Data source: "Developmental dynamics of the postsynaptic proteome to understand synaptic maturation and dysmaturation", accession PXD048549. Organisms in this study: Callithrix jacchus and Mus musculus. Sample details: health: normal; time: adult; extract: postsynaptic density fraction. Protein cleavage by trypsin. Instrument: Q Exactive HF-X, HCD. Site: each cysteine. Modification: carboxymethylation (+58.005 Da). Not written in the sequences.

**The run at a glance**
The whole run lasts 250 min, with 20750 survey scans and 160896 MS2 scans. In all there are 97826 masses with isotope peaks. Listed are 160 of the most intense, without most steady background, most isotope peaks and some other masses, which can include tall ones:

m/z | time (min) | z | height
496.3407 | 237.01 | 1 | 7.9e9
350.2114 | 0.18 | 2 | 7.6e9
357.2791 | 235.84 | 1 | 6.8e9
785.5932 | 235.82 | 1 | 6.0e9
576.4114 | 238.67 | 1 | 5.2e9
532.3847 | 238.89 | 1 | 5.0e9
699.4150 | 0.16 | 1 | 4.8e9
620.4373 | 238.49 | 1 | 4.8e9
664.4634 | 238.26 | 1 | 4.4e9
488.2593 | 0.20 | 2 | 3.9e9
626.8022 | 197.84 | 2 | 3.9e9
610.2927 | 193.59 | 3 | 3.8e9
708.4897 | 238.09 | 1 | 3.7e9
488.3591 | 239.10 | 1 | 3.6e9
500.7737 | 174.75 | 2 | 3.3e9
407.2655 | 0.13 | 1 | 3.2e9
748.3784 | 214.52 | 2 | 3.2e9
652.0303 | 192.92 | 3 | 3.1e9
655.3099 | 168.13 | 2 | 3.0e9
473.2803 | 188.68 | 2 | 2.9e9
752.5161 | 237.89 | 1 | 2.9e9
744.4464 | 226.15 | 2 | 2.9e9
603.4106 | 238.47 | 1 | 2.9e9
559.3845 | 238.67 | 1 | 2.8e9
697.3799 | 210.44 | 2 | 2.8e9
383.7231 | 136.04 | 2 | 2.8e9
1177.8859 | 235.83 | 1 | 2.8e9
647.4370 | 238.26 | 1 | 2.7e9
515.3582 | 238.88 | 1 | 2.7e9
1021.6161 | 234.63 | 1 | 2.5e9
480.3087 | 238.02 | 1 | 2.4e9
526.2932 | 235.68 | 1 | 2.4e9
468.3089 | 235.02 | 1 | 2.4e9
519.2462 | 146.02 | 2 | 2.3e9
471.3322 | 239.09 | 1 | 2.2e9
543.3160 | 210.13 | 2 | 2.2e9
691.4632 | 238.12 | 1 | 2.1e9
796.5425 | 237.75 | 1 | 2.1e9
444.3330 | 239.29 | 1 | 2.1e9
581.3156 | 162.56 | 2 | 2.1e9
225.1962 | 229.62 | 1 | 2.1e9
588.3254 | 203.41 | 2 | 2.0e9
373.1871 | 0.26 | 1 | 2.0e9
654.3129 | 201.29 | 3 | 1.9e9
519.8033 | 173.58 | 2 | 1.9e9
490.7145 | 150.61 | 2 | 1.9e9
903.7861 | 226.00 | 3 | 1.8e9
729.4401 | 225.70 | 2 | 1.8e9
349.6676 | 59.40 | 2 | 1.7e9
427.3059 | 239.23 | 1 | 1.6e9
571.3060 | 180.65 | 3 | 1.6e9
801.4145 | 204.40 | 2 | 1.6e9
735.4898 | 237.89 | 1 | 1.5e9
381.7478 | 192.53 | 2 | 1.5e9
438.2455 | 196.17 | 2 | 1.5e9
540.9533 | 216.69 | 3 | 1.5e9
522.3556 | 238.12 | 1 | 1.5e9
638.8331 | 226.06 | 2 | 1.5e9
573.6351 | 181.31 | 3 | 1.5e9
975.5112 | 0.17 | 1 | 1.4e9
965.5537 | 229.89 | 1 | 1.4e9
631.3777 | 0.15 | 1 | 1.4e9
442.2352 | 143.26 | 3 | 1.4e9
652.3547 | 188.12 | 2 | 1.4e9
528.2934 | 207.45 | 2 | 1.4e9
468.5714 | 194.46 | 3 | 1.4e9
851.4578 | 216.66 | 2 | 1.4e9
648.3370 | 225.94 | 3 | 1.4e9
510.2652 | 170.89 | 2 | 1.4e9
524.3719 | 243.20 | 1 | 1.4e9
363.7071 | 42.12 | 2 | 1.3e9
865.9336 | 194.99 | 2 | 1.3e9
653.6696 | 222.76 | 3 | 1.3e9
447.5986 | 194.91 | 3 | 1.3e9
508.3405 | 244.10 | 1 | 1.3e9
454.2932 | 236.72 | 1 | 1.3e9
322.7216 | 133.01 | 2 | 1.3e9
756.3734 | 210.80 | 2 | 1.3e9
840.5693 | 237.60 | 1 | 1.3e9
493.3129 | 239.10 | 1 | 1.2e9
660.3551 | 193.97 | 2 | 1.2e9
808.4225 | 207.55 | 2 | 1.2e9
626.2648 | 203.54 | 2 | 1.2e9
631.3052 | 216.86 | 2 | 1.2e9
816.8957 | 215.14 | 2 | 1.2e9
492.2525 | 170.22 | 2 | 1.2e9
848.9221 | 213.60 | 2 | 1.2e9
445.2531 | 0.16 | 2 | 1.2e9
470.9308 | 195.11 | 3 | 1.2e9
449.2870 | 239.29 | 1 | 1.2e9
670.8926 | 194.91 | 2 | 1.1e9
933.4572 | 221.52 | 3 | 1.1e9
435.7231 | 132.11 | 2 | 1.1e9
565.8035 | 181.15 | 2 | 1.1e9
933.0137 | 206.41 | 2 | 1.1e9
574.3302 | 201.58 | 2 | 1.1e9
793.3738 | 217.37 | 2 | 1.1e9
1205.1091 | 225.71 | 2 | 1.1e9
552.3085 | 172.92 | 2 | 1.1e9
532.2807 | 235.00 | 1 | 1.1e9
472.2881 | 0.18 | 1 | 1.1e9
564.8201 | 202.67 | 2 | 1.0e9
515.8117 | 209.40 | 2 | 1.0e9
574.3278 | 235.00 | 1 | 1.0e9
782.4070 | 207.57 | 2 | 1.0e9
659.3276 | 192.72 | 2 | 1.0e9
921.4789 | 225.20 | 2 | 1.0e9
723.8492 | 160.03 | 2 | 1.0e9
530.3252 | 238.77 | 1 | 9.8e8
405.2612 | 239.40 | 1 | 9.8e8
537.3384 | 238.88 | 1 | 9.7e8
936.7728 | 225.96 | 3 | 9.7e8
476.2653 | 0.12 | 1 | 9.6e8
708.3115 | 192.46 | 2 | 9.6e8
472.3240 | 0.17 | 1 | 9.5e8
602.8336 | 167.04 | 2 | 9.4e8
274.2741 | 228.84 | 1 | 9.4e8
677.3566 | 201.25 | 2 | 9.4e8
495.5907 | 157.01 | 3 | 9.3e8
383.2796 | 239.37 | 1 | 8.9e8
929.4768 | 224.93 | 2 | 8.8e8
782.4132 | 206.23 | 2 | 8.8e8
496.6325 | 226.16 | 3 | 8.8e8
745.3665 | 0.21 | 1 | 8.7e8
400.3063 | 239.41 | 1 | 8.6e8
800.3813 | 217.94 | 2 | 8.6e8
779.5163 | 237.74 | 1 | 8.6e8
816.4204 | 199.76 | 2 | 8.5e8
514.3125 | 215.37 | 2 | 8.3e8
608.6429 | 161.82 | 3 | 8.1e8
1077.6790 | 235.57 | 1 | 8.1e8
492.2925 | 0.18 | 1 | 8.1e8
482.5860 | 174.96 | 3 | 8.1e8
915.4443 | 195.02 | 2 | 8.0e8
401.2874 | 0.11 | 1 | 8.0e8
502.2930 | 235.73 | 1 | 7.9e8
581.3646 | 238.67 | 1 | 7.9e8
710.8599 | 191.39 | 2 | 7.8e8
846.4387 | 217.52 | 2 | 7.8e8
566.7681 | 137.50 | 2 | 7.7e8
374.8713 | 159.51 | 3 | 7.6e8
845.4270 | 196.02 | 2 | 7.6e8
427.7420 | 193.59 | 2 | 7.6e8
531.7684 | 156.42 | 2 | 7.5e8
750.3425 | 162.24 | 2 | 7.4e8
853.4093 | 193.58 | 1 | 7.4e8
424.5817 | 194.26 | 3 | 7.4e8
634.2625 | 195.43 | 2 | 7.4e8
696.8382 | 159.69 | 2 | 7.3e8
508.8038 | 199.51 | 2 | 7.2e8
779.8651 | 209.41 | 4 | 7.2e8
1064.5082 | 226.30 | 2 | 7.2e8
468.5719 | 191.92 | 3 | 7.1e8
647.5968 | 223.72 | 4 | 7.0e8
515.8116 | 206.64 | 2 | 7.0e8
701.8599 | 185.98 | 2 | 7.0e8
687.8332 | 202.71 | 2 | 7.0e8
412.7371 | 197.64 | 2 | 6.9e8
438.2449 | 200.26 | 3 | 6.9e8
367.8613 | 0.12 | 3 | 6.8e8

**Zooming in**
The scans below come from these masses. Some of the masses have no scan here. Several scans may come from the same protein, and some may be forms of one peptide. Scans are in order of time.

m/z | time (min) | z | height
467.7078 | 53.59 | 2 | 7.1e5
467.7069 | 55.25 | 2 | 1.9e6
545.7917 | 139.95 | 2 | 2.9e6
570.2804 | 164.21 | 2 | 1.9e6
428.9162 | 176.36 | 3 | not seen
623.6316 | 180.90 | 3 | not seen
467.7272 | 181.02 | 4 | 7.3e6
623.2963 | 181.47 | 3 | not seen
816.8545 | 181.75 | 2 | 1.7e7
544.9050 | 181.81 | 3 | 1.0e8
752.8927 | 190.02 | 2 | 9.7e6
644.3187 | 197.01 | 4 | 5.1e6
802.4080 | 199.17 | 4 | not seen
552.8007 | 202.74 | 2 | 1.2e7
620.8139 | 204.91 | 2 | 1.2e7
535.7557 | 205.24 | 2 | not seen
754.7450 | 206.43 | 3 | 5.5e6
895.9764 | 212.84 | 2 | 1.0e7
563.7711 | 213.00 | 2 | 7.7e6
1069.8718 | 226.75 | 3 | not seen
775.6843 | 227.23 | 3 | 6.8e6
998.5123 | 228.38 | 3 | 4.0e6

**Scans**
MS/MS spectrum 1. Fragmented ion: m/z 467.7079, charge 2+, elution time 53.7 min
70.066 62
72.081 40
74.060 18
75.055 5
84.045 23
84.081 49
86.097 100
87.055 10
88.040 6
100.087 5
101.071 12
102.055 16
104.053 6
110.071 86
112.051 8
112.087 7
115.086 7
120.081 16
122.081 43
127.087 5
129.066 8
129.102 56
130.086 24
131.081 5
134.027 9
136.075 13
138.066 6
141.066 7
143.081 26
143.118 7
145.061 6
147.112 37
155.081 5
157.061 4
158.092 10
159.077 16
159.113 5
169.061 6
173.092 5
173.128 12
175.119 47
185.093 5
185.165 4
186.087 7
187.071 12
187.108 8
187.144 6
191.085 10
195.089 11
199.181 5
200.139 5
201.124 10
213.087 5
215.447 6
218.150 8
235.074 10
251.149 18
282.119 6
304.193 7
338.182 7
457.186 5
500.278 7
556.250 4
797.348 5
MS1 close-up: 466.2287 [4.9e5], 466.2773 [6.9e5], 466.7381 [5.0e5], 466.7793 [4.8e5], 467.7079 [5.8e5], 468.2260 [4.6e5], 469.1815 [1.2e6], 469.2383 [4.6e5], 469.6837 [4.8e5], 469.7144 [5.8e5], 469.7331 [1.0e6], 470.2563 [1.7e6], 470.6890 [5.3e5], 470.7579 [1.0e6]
What each peak is: 147.112 y1 +K | 218.150 y2 +A | 797.348 y7 | 195.089 b2 +HG | 457.186 b4 +FD | 556.250 b5 +V | 129.102 y1-H2O | 130.086 y1-NH3 | 200.139 y2-H2O | 201.124 y2-NH3 | 72.081 V immonium | 84.081 K-NH3 immonium | 88.040 D immonium | 110.071 H immonium | 120.081 F immonium
Rank 1: HGFDVCAK, probability 99%
Protein: Solute carrier family 12 member 5 (SLC12A5, U3CZY4)

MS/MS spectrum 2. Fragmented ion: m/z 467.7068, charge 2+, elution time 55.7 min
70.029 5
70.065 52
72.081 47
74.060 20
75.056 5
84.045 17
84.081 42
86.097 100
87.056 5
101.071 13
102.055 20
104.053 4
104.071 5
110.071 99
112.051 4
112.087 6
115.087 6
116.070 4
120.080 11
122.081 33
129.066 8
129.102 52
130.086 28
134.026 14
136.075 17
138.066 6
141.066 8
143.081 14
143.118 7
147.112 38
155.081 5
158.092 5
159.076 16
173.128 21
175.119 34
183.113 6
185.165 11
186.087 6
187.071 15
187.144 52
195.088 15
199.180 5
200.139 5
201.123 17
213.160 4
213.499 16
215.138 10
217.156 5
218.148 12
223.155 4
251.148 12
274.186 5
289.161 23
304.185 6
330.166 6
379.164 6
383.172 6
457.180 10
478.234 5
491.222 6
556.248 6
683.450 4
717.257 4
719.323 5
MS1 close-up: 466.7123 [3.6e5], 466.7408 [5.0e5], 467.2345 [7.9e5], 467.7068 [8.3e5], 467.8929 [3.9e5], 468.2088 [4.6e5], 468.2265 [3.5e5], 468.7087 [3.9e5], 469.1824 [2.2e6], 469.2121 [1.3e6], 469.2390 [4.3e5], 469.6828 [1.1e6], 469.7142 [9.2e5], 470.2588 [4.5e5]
Same precursor as scan 1, but 2 min later. Recurring here: scan 1's b2, b4, b5, y1 and y2.
What each peak is: 147.112 y1 +K | 218.148 y2 +A | 379.164 y3 +C | 478.234 y4 +V | 195.088 b2 +HG | 457.180 b4 +FD | 556.248 b5 +V | 717.257 b6 +C | 129.102 y1-H2O | 130.086 y1-NH3 | 200.139 y2-H2O | 201.123 y2-NH3 | 72.081 V immonium | 84.081 K-NH3 immonium | 110.071 H immonium | 120.080 F immonium
Rank 1: HGFDVCAK, probability 99%
Protein: Solute carrier family 12 member 5 (SLC12A5, U3CZY4)

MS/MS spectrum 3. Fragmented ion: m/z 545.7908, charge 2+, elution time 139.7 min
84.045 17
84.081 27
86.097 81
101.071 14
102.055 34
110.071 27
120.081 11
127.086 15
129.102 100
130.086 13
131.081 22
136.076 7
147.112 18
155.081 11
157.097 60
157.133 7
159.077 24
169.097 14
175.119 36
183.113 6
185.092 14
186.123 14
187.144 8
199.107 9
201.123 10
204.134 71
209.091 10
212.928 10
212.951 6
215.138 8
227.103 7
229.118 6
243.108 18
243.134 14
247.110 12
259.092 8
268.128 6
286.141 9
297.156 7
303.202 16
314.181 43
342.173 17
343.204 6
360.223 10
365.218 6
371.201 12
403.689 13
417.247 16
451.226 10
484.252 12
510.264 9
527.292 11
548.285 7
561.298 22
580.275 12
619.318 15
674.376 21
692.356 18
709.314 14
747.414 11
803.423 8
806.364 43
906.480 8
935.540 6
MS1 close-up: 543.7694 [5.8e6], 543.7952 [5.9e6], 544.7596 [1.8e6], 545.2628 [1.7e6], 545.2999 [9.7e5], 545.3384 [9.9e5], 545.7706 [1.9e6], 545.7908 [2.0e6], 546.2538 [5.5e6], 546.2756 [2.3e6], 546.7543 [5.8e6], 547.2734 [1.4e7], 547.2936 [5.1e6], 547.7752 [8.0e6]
What each peak is: 175.119 y1 +R | 692.356 y6 | 906.480 y8 +TL | 185.092 b2 +SP | 286.141 b3 +T | 268.128 b3-H2O | 157.097 a2 | 86.097 L/I immonium
Rank 1: SPTLSTDTLR, probability 90%
Protein: IQ motif and SEC7 domain-containing protein 3 (IQSEC3, U3DB80)

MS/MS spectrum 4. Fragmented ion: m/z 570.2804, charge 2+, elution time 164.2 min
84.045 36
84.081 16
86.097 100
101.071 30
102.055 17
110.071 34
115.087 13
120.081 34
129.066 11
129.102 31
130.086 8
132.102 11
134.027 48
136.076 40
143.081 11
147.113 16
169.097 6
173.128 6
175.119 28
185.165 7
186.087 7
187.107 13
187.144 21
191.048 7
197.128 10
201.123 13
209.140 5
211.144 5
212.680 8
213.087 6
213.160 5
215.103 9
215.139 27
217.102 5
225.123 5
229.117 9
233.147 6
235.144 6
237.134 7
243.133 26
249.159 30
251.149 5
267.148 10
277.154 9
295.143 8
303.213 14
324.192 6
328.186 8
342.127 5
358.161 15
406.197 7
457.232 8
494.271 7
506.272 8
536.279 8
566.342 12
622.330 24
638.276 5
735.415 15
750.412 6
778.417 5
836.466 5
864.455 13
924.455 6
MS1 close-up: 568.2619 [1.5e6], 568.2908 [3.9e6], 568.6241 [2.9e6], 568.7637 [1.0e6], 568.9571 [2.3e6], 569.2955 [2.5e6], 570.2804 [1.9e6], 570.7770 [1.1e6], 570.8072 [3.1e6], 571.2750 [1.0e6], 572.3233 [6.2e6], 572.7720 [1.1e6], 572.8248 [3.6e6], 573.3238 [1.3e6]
What each peak is: 175.119 y1 +R | 494.271 y4 +TAF | 622.330 y5 +Q | 735.415 y6 +I | 836.466 y7 +T | 143.081 b2 +AA | 115.087 a2 | 84.045 Q-NH3 immonium | 86.097 L/I immonium | 101.071 Q immonium | 120.081 F immonium
Rank 1: AACTIQTAFR, probability 99%
Protein: IQ motif and SEC7 domain-containing protein 3 (IQSEC3, U3DB80)

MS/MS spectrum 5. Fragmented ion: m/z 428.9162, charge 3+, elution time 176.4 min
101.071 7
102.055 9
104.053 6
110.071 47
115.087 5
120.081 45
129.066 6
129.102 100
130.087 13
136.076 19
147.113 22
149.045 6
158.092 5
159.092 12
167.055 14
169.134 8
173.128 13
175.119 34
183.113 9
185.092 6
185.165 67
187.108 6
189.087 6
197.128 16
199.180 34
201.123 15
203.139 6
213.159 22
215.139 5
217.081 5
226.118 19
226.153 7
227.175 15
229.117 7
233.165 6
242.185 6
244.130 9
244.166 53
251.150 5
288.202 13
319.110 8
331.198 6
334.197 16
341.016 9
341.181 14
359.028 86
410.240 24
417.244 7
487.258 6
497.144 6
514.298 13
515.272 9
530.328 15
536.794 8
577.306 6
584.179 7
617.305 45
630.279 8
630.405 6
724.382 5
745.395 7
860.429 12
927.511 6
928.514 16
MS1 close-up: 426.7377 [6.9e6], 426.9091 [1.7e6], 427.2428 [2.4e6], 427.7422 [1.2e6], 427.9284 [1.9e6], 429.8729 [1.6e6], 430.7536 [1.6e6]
What each peak is: 175.119 y1 +R | 617.305 y5 | 745.395 y6 +K | 860.429 y7 +D | 487.258 y8^2 +L | 536.794 y9^2 +V | 213.159 b2 +VI | 158.092 y1-NH3 | 185.165 a2
Rank 1: VIVLDKPCLAR, probability 99%
Protein: IQ motif and SEC7 domain-containing protein 3 (IQSEC3, U3DB80)

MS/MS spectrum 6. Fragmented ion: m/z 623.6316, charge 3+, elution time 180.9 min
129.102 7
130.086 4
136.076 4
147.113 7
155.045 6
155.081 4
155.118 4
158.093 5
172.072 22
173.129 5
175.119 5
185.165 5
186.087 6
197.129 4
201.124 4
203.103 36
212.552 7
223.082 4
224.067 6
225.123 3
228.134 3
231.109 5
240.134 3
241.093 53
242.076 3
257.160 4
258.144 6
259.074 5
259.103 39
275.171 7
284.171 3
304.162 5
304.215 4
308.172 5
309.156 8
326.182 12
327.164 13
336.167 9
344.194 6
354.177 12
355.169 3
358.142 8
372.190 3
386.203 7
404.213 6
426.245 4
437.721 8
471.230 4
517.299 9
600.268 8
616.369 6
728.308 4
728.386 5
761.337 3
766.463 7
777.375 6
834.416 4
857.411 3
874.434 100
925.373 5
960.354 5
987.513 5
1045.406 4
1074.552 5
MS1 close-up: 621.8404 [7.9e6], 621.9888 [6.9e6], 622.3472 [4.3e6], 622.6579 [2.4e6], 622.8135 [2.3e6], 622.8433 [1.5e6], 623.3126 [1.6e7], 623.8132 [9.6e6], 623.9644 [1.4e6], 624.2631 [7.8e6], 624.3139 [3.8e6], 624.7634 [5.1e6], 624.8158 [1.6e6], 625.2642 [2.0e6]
What each peak is: 147.113 y1 +K | 284.171 y2 +H | 766.463 y7 | 728.308 b6 | 960.354 b8 +CA | 129.102 y1-H2O | 130.086 y1-NH3
Rank 1: ERPPSCCAAAGALLQHK at M+1, probability 65%
Protein: IQ motif and SEC7 domain-containing protein 3 (IQSEC3, U3DB80), if the peptide is right

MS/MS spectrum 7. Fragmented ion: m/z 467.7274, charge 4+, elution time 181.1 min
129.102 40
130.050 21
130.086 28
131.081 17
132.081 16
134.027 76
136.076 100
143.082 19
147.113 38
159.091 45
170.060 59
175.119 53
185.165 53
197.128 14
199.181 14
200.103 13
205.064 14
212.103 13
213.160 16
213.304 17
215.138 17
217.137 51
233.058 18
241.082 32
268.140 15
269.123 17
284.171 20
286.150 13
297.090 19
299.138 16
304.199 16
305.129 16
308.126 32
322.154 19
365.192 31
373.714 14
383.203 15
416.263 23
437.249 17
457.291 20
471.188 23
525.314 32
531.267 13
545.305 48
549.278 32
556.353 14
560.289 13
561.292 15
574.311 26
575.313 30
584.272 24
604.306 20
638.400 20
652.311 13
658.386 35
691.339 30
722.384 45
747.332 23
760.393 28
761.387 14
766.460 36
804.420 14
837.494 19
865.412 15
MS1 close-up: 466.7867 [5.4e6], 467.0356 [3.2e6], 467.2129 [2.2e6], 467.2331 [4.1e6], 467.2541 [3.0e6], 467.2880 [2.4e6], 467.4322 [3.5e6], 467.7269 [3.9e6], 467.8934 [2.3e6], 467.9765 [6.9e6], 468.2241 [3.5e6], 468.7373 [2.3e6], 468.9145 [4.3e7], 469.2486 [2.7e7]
What each peak is: 147.113 y1 +K | 284.171 y2 +H | 525.314 y4 +LQ | 638.400 y5 +L | 766.460 y7 +GA | 837.494 y8 +A | 286.150 b2 +ER | 383.203 b3 +P | 129.102 y1-H2O | 130.086 y1-NH3 | 268.140 b2-H2O | 269.123 b2-NH3 | 365.192 b3-H2O | 549.278 b5-H2O
Rank 1: ERPPSCCAAAGALLQHK, probability 99%
Protein: IQ motif and SEC7 domain-containing protein 3 (IQSEC3, U3DB80)

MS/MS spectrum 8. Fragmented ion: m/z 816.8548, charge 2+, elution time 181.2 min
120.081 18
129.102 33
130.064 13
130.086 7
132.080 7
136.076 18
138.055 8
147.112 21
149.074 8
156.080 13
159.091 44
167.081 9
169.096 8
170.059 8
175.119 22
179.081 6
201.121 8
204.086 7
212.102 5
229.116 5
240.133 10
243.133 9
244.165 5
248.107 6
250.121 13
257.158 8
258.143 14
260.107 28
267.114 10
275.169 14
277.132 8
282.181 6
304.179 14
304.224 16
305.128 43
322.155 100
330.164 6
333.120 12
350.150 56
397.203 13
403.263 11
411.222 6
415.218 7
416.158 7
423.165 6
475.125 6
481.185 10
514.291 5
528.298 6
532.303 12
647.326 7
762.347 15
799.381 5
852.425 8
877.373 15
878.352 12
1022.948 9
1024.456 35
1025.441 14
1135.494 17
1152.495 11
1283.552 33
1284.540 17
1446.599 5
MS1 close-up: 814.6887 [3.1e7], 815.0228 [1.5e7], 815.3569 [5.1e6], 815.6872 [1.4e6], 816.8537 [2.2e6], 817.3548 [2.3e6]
What each peak is: 147.112 y1 +K | 275.169 y2 +Q | 403.263 y3 +K | 532.303 y4 +E | 647.326 y5 +D | 762.347 y6 +D | 877.373 y7 +D | 1024.456 y8 +F | 1152.495 y9 +Q | 1283.552 y10 +M | 1446.599 y11 +Y | 350.150 b2 +WY | 481.185 b3 +M | 129.102 y1-H2O | 130.086 y1-NH3 | 257.158 y2-H2O | 258.143 y2-NH3 | 514.291 y4-H2O | 1135.494 y9-NH3 | 322.155 a2 | 423.165 int(YMQ) | 475.125 int(DDDE) | 120.081 F immonium | 136.076 Y immonium | 159.091 W immonium
Rank 1: WYMQFDDDEKQK, probability 99%
Protein: AP-2 complex subunit sigma (Ap2s1, P62743, Mus musculus)

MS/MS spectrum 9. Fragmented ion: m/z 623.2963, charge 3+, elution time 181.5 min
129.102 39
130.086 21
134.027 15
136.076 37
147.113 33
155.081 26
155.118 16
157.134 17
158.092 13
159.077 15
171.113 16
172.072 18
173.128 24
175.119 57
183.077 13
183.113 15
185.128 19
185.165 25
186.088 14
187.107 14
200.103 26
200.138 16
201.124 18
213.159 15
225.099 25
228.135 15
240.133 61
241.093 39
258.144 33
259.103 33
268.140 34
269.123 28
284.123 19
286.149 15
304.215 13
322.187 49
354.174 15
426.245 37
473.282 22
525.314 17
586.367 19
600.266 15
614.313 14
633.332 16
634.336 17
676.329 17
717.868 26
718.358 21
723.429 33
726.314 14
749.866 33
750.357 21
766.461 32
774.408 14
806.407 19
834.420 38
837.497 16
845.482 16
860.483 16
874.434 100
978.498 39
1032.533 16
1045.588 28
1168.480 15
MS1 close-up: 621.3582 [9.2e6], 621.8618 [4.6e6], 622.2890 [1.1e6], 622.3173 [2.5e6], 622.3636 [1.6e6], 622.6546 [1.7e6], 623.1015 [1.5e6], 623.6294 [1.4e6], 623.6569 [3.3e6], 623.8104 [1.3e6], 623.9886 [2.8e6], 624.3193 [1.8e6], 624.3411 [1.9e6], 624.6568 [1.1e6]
The same neutral mass as scan 7, at another charge and at about the same time. The peaks in common include scan 7's b2, y1, y4, y7 and y8.
What each peak is: 147.113 y1 +K | 525.314 y4 +LQH | 766.461 y7 +GAL | 837.497 y8 +A | 286.149 b2 +ER | 129.102 y1-H2O | 130.086 y1-NH3 | 268.140 b2-H2O | 269.123 b2-NH3
Rank 1: ERPPSCCAAAGALLQHK, probability 90%
Protein: IQ motif and SEC7 domain-containing protein 3 (IQSEC3, U3DB80)
Further peaks fit a co-eluting peptide: ASVLFDTM(ox)QHHLALNR/3 at m/z 623.66, with 159.077 b2 | 175.119 y1 | 258.144 b3 | 473.282 y4 | 586.367 y5 | 723.429 y6 | 860.483 y7

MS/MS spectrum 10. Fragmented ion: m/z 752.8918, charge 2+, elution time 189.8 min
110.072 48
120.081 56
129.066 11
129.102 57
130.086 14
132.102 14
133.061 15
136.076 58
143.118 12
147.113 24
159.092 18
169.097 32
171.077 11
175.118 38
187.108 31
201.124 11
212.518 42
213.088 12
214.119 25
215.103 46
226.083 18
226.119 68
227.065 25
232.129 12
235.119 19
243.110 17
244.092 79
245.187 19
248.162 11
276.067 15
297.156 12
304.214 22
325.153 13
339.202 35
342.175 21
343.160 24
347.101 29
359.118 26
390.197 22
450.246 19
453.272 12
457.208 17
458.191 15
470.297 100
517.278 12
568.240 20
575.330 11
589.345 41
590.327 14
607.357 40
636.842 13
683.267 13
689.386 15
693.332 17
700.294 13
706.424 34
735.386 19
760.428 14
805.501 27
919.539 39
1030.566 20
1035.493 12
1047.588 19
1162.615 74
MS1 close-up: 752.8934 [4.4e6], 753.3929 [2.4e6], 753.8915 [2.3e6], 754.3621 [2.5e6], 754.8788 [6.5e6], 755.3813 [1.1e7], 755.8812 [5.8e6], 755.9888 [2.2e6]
What each peak is: 132.102 y1 +L | 245.187 y2 +L | 470.297 y4 +PQ | 607.357 y5 +H | 706.424 y6 +V | 805.501 y7 +V | 919.539 y8 +N | 1047.588 y9 +Q | 1162.615 y10 +D | 215.103 b2 +VD | 343.160 b3 +Q | 458.191 b4 +D | 700.294 b6 +QN | 1035.493 b9 +VVH | 453.272 y4-NH3 | 590.327 y5-NH3 | 689.386 y6-NH3 | 1030.566 y9-NH3 | 636.842 y11-H2O^2 | 325.153 b3-H2O | 568.240 b5-H2O | 683.267 b6-NH3 | 187.108 a2 | 339.202 int(PQL) | 342.175 int(QNV) | 359.118 int(DQD) | 450.246 int(NVVH) | 457.208 int(DQNV) | 110.072 H immonium
Rank 1: VDQDQNVVHPQLL, probability 99%
Protein: Solute carrier family 12 member 5 (SLC12A5, U3CZY4)

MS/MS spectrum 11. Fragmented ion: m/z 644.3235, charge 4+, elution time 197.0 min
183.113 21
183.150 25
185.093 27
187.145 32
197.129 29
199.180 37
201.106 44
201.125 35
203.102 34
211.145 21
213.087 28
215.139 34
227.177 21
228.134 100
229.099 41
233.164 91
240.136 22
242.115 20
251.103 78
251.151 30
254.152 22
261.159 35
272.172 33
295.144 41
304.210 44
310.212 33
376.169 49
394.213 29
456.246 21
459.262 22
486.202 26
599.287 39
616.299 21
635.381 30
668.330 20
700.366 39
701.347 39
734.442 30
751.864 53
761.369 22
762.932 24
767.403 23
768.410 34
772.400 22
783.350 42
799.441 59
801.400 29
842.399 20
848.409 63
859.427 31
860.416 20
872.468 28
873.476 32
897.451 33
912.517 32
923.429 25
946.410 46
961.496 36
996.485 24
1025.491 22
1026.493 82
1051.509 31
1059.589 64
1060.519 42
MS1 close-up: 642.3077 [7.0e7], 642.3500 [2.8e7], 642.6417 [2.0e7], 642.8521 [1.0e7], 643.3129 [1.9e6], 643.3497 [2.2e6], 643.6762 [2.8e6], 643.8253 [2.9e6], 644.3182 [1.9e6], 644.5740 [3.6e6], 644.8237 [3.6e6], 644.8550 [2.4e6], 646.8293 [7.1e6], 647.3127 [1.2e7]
What each peak is: 616.299 y5 | 772.400 y6 +R | 859.427 y7 +S | 996.485 y8 +H | 701.347 y11^2 +YEL | 751.864 y12^2 +T | 801.400 y13^2 +V | 203.102 b2 +TT | 860.416 b9 | 185.093 b2-H2O | 242.115 b3-H2O | 456.246 b5-H2O | 668.330 b7-H2O | 842.399 b9-H2O
Rank 1: TTGTLPDSSLVTYELHSRPEQDK, probability 90%
Protein: Dynactin subunit 2 (DCTN2, U3F5Q3)

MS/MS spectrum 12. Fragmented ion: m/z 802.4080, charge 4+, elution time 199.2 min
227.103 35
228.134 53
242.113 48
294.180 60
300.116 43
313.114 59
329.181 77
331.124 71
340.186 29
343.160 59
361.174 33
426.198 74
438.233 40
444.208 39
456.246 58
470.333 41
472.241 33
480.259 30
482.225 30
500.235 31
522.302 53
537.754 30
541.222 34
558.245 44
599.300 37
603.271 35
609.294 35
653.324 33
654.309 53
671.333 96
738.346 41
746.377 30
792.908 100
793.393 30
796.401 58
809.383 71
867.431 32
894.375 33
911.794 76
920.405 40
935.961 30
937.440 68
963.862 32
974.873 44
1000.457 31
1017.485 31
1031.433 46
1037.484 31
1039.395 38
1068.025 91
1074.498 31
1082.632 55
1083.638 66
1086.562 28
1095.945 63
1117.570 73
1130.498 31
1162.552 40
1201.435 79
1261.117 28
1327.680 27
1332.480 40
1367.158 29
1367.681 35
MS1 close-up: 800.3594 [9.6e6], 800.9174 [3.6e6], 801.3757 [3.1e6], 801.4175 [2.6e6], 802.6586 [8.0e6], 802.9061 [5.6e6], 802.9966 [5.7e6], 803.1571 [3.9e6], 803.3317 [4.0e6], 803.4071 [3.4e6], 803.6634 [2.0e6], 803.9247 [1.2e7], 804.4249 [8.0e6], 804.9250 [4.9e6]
What each peak is: 746.377 y13^2 | 935.961 y16^2 +ELH | 1068.025 y18^2 +TY | 1117.570 y19^2 +V | 1261.117 y22^2 +SSL | 1367.158 y24^2 +PD | 911.794 y24^3 | 361.174 b4 | 242.113 b3-H2O | 343.160 b4-H2O | 456.246 b5-H2O
Rank 1: TTGTLPDSSLVTYELHSRPEQDKFSQAAK, probability 90%
Protein: Dynactin subunit 2 (DCTN2, U3F5Q3)

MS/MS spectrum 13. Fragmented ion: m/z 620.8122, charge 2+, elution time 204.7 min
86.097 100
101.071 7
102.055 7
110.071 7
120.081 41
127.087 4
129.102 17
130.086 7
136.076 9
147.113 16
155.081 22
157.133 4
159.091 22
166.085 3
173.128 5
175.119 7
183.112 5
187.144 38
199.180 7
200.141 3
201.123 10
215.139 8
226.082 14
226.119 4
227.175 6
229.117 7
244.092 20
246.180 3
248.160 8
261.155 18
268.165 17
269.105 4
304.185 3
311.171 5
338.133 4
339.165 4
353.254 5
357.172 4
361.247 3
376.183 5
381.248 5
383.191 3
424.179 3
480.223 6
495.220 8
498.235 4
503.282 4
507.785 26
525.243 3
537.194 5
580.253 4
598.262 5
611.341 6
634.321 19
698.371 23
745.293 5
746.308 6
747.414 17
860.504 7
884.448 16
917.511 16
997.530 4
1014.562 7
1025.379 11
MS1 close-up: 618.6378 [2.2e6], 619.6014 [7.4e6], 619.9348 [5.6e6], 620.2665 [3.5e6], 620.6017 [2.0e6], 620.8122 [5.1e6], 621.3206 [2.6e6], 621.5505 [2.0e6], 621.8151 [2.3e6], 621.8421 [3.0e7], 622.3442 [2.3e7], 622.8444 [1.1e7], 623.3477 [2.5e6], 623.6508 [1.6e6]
What each peak is: 147.113 y1 +K | 248.160 y2 +T | 361.247 y3 +L | 611.341 y5 +SY | 698.371 y6 +S | 884.448 y7 +W | 997.530 y8 +L | 244.092 b2 +EN | 357.172 b3 +L | 129.102 y1-H2O | 130.086 y1-NH3 | 226.082 b2-H2O | 339.165 b3-H2O | 525.243 b4-H2O | 102.055 a1 | 338.133 int(SSY) | 86.097 L/I immonium | 136.076 Y immonium | 159.091 W immonium
Rank 1: ENLWSSYLTK, probability 99%
Protein: Solute carrier family 12 member 5 (SLC12A5, U3CZY4)

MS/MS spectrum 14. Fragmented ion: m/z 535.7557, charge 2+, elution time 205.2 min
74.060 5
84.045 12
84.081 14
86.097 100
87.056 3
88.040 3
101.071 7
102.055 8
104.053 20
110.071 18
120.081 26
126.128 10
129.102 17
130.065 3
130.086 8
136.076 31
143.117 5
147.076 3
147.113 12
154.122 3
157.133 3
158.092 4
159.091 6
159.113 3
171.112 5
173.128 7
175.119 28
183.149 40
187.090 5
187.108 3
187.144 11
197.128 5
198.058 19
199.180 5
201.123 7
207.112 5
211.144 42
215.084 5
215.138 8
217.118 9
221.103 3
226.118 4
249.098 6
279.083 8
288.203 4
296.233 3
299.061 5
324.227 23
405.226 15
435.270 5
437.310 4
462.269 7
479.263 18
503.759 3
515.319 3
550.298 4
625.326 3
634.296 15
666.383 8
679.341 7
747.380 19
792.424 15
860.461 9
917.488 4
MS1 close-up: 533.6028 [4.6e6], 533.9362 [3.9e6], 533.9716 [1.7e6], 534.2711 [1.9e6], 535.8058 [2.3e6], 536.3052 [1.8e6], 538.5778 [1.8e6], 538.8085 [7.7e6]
What each peak is: 175.119 y1 +R | 288.203 y2 +I | 435.270 y3 +F | 550.298 y4 +D | 679.341 y5 +E | 792.424 y6 +L | 279.083 b2 +M(ox)M | 158.092 y1-NH3 | 215.084 b2-CH4SO | 84.045 E-H2O immonium | 86.097 L/I immonium | 88.040 D immonium | 102.055 E immonium | 104.053 M immonium | 120.081 F immonium
Rank 1: M(ox)MLEDFIR, probability 75%; MM(ox)LEDFIR, probability 25%
Protein: IQ motif and SEC7 domain-containing protein 3 (IQSEC3, U3DB80)

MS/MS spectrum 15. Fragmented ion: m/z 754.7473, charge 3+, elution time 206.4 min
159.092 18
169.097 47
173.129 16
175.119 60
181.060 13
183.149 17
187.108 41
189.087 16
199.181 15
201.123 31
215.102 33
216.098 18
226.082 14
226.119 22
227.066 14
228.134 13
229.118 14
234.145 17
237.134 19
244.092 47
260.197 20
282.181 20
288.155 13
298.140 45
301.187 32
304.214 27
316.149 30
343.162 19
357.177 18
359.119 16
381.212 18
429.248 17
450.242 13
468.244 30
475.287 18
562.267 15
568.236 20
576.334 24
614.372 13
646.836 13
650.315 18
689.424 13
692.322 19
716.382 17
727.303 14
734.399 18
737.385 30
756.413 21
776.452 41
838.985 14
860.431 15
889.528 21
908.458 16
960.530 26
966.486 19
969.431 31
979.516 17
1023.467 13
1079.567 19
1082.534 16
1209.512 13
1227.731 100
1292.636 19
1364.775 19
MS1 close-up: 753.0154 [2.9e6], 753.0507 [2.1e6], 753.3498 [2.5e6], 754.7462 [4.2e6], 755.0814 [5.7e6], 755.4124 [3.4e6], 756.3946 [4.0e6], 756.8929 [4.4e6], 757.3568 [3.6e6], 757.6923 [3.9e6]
Against scan 10, this peptide measures about 757.45 Da heavier. Shared peaks include that scan's b2 and b3. Moved by the same mass: that scan's y4 to 1227.731 (y11 here).
What each peak is: 260.197 y2 +LK | 475.287 y4 +SQ | 576.334 y5 +T | 689.424 y6 +L | 776.452 y7 +S | 889.528 y8 +L | 1227.731 y11 +PQL | 614.372 y11^2 | 1364.775 y12 +H | 838.985 y15^2 +NVV | 960.530 y17^2 +DQ | 215.102 b2 +VD | 343.162 b3 +Q | 568.236 b5-H2O | 187.108 a2 | 359.119 int(DQD) | 450.242 int(NVVH)
Rank 1: VDQDQNVVHPQLLSLTSQLK, probability 90%
Protein: Solute carrier family 12 member 5 (SLC12A5, U3CZY4)

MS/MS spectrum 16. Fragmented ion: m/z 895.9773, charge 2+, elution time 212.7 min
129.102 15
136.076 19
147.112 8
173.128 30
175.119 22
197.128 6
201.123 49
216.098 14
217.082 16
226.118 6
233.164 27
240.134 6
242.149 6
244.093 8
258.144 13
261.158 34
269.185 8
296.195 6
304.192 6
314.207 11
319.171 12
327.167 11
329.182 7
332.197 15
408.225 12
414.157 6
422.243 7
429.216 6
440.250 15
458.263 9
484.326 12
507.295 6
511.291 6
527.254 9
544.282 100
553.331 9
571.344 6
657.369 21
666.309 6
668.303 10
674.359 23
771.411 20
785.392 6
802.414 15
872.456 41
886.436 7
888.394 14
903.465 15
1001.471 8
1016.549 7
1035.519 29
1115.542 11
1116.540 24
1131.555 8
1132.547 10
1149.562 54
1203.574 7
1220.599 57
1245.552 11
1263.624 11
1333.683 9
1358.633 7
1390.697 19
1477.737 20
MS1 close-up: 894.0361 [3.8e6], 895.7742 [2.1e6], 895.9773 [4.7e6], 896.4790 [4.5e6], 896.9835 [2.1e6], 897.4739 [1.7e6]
What each peak is: 175.119 y1 +R | 319.171 y3 +GS | 544.282 y5 +PQ | 657.369 y6 +L | 771.411 y7 +N | 872.456 y8 +T | 1035.519 y9 +Y | 1149.562 y10 +N | 1220.599 y11 +A | 1333.683 y12 +L | 1390.697 y13 +G | 1477.737 y14 +S | 201.123 b2 +SL | 314.207 b3 +L | 458.263 b5 +SG | 571.344 b6 +L | 429.216 y4-H2O | 527.254 y5-NH3 | 1131.555 y10-H2O | 1203.574 y11-NH3 | 296.195 b3-H2O | 440.250 b5-H2O | 553.331 b6-H2O | 173.128 a2 | 216.098 int(TN) | 226.118 int(PQ) | 240.134 int(LSG-H2O) | 242.149 int(GLA) | 258.144 int(LSG) | 329.182 int(TNL) | 136.076 Y immonium
Rank 1: SLLSGLANYTNLPQGSR, probability 99%
Protein: Solute carrier family 12 member 5 (SLC12A5, U3CZY4)

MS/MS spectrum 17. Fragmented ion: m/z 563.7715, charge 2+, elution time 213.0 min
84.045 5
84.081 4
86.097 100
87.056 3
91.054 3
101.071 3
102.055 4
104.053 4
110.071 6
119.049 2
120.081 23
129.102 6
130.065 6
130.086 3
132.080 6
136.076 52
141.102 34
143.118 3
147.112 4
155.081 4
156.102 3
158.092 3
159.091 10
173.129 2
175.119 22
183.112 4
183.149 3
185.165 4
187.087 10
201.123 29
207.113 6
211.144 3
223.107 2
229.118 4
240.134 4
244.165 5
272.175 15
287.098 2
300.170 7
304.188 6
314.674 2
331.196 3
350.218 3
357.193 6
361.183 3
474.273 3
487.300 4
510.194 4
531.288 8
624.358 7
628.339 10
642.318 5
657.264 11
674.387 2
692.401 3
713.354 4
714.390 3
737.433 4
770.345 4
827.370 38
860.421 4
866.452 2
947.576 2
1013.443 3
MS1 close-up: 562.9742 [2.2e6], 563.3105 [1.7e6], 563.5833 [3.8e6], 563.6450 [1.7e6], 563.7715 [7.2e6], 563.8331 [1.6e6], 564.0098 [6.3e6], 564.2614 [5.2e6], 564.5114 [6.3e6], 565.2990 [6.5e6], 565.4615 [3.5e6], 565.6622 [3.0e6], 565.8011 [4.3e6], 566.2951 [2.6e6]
What each peak is: 175.119 y1 +R | 510.194 y4 +CSS | 657.264 y5 +F | 770.345 y6 +L | 827.370 y7 +G | 1013.443 y8 +W | 300.170 b2 +LW | 357.193 b3 +G | 158.092 y1-NH3 | 272.175 a2 | 86.097 L/I immonium | 120.081 F immonium | 159.091 W immonium
Rank 1: LWGLFCSSR, probability 99%
Protein: Solute carrier family 12 member 5 (SLC12A5, U3CZY4)

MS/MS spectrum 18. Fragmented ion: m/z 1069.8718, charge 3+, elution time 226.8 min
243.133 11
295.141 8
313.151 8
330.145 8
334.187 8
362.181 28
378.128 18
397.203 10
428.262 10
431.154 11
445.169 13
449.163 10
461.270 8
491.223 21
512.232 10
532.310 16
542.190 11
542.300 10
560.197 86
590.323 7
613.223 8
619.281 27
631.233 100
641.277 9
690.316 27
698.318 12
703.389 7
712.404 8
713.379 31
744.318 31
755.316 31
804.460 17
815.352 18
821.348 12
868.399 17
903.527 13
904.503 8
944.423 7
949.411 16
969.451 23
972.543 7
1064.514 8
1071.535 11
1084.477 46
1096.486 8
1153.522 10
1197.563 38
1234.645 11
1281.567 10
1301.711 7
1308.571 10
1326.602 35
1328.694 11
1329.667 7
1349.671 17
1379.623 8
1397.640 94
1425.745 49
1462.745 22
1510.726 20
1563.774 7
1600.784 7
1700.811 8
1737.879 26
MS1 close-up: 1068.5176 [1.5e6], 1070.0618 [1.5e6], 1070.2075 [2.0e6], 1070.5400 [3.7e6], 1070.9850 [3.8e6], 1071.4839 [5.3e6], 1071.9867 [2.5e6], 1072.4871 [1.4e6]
What each peak is: 461.270 y4 | 532.310 y5 +A | 904.503 y8 +QMI | 1234.645 y11 +TTQ | 1349.671 y12 +D | 1462.745 y13 +L | 362.181 b3 +(pyro)-QLH | 491.223 b4 +E | 619.281 b5 +Q | 690.316 b6 +A | 821.348 b7 +M | 949.411 b8 +Q | 1096.486 b9 +F | 1153.522 b10 +G | 1281.567 b11 +Q | 641.277 b11^2 | 334.187 a3
Rank 1: (pyro)-QLHEQAMQFGQLLTHLDTTQQMIANSLK, probability 99%
Protein: Dynactin subunit 2 (DCTN2, U3F5Q3)

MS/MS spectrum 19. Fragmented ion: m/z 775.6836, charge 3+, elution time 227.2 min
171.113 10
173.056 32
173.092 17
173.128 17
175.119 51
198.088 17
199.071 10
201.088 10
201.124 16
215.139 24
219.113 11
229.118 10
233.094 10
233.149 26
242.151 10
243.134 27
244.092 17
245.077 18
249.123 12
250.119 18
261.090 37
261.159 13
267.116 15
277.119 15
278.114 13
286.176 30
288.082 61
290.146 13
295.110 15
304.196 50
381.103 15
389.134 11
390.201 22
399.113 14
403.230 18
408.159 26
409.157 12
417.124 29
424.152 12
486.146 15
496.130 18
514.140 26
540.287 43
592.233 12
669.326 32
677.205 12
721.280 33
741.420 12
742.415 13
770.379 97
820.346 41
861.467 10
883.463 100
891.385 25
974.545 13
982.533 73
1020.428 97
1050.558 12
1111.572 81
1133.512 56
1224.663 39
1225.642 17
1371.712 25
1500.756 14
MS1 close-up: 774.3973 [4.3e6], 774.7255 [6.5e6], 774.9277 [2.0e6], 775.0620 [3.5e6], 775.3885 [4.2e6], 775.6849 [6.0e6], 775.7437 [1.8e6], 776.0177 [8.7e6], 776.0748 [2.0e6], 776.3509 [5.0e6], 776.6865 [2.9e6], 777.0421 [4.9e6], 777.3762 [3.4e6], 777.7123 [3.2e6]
What each peak is: 175.119 y1 +R | 290.146 y2 +D | 403.230 y3 +L | 540.287 y4 +H | 669.326 y5 +E | 770.379 y6 +T | 883.463 y7 +L | 982.533 y8 +V | 1111.572 y9 +E | 1224.663 y10 +L | 1371.712 y11 +F | 1500.756 y12 +E | 173.056 b2 +N(deam)G | 288.082 b3 +D | 417.124 b4 +E | 399.113 b4-H2O | 514.140 b5-NH3 | 677.205 b6-NH3 | 201.124 int(EV-CO) | 215.139 int(LT) | 229.118 int(EV) | 233.094 int(ME-CO) | 243.134 int(LE) | 244.092 int(EN) | 245.077 int(DE) | 249.123 int(EF-CO) | 250.119 int(NY-CO) | 261.090 int(ME) | 261.159 int(FL) | 267.116 int(YM-CO) | 277.119 int(EF) | 278.114 int(NY) | 295.110 int(YM) | 390.201 int(EFL) | 408.159 int(MEF) | 409.157 int(NYM) | 424.152 int(YME)
Rank 1: N(deam)GDENYMEFLEVLTEHLDR, probability 95%
Protein: Solute carrier family 12 member 5 (SLC12A5, U3CZY4)

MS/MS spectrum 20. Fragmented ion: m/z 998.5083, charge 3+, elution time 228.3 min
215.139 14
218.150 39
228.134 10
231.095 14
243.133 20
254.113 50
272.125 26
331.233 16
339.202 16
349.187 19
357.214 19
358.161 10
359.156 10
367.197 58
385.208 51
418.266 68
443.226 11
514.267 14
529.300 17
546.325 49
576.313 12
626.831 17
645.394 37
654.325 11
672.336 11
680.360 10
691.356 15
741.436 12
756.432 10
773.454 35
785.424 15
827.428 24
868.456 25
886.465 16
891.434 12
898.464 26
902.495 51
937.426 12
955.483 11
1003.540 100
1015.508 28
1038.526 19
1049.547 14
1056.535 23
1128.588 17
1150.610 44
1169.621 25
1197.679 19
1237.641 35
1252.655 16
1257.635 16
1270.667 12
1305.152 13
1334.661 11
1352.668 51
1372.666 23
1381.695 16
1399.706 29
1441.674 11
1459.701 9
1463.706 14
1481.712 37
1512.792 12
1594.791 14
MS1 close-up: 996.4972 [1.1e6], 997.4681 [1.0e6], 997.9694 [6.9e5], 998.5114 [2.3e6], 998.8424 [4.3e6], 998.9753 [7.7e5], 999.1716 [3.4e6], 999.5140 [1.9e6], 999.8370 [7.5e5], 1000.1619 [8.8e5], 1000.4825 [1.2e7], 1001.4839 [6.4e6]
What each peak is: 218.150 y2 +AK | 331.233 y3 +L | 418.266 y4 +S | 546.325 y5 +Q | 645.394 y6 +V | 773.454 y7 +Q | 902.495 y8 +E | 1003.540 y9 +T | 1150.610 y10 +F | 1237.641 y11 +S | 1352.668 y12 +D | 1481.712 y13 +E | 1594.791 y14 +L | 1305.152 y24^2 | 272.125 b3 +SPS | 385.208 b4 +L | 680.360 b7 +PPT | 827.428 b8 +F | 898.464 b9 +A | 955.483 b10 +G | 1056.535 b11 +T | 1169.621 b12 +L | 1270.667 b13 +T | 1399.706 b14 +E | 1512.792 b15 +L | 529.300 y5-NH3 | 756.432 y7-NH3 | 1334.661 y12-H2O | 1463.706 y13-H2O | 254.113 b3-H2O | 367.197 b4-H2O | 1038.526 b11-H2O | 1252.655 b13-H2O | 1381.695 b14-H2O | 357.214 a4 | 215.139 int(TL) | 228.134 int(QV) | 231.095 int(TE) | 243.133 int(EL) | 358.161 int(LED) | 359.156 int(TEQ) | 443.226 int(PPTF) | 514.267 int(PPTFA)
Rank 1: SPSLPPTFAGTLTELEDSFTEQVQSLAK, probability 99%
Protein: IQ motif and SEC7 domain-containing protein 3 (IQSEC3, U3DB80)

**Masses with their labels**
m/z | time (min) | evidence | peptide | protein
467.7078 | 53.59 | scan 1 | HGFDVCAK | SLC12A5
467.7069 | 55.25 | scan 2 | HGFDVCAK | SLC12A5
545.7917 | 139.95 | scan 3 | SPTLSTDTLR | IQSEC3
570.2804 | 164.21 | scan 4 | AACTIQTAFR | IQSEC3
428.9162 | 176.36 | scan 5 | VIVLDKPCLAR | IQSEC3
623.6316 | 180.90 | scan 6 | ERPPSCCAAAGALLQHK at M+1 (uncertain) | IQSEC3, if the peptide is right
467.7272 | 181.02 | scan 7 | ERPPSCCAAAGALLQHK | IQSEC3
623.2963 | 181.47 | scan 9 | ERPPSCCAAAGALLQHK | IQSEC3
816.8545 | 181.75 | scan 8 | WYMQFDDDEKQK | Ap2s1
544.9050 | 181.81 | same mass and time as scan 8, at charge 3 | WYMQFDDDEKQK | Ap2s1
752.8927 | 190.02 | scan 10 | VDQDQNVVHPQLL | SLC12A5
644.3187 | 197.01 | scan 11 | TTGTLPDSSLVTYELHSRPEQDK | DCTN2
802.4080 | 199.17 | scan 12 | TTGTLPDSSLVTYELHSRPEQDKFSQAAK | DCTN2
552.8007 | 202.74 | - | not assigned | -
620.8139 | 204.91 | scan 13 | ENLWSSYLTK | SLC12A5
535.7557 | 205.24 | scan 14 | M(ox)MLEDFIR (site uncertain) | IQSEC3
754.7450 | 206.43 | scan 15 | VDQDQNVVHPQLLSLTSQLK | SLC12A5
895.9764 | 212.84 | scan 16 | SLLSGLANYTNLPQGSR | SLC12A5
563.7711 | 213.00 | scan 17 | LWGLFCSSR | SLC12A5
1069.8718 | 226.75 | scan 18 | (pyro)-QLHEQAMQFGQLLTHLDTTQQMIANSLK | DCTN2
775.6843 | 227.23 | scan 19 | N(deam)GDENYMEFLEVLTEHLDR | SLC12A5
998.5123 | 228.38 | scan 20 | SPSLPPTFAGTLTELEDSFTEQVQSLAK | IQSEC3

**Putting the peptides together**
- Scans 1, 2, 10, 13, 15, 16, 17 and 19: 7 peptides of Solute carrier family 12 member 5 (SLC12A5, U3CZY4). These scans cover residues 83-99, 320-327, 340-348, 379-388, 703-722 and 1105-1123 of its 1139 residues.
- Scans 3, 4, 5, 7, 9, 14 and 20: 6 peptides of IQ motif and SEC7 domain-containing protein 3 (IQSEC3, U3DB80). These scans cover residues 154-170, 323-332, 389-416, 644-653, 806-813 and 1103-1113 of its 1186 residues. Scan 6 may belong here too.
- Scans 11, 12 and 18: 3 peptides of Dynactin subunit 2 (DCTN2, U3F5Q3). These scans cover residues 200-228 and 343-370 of its 406 residues.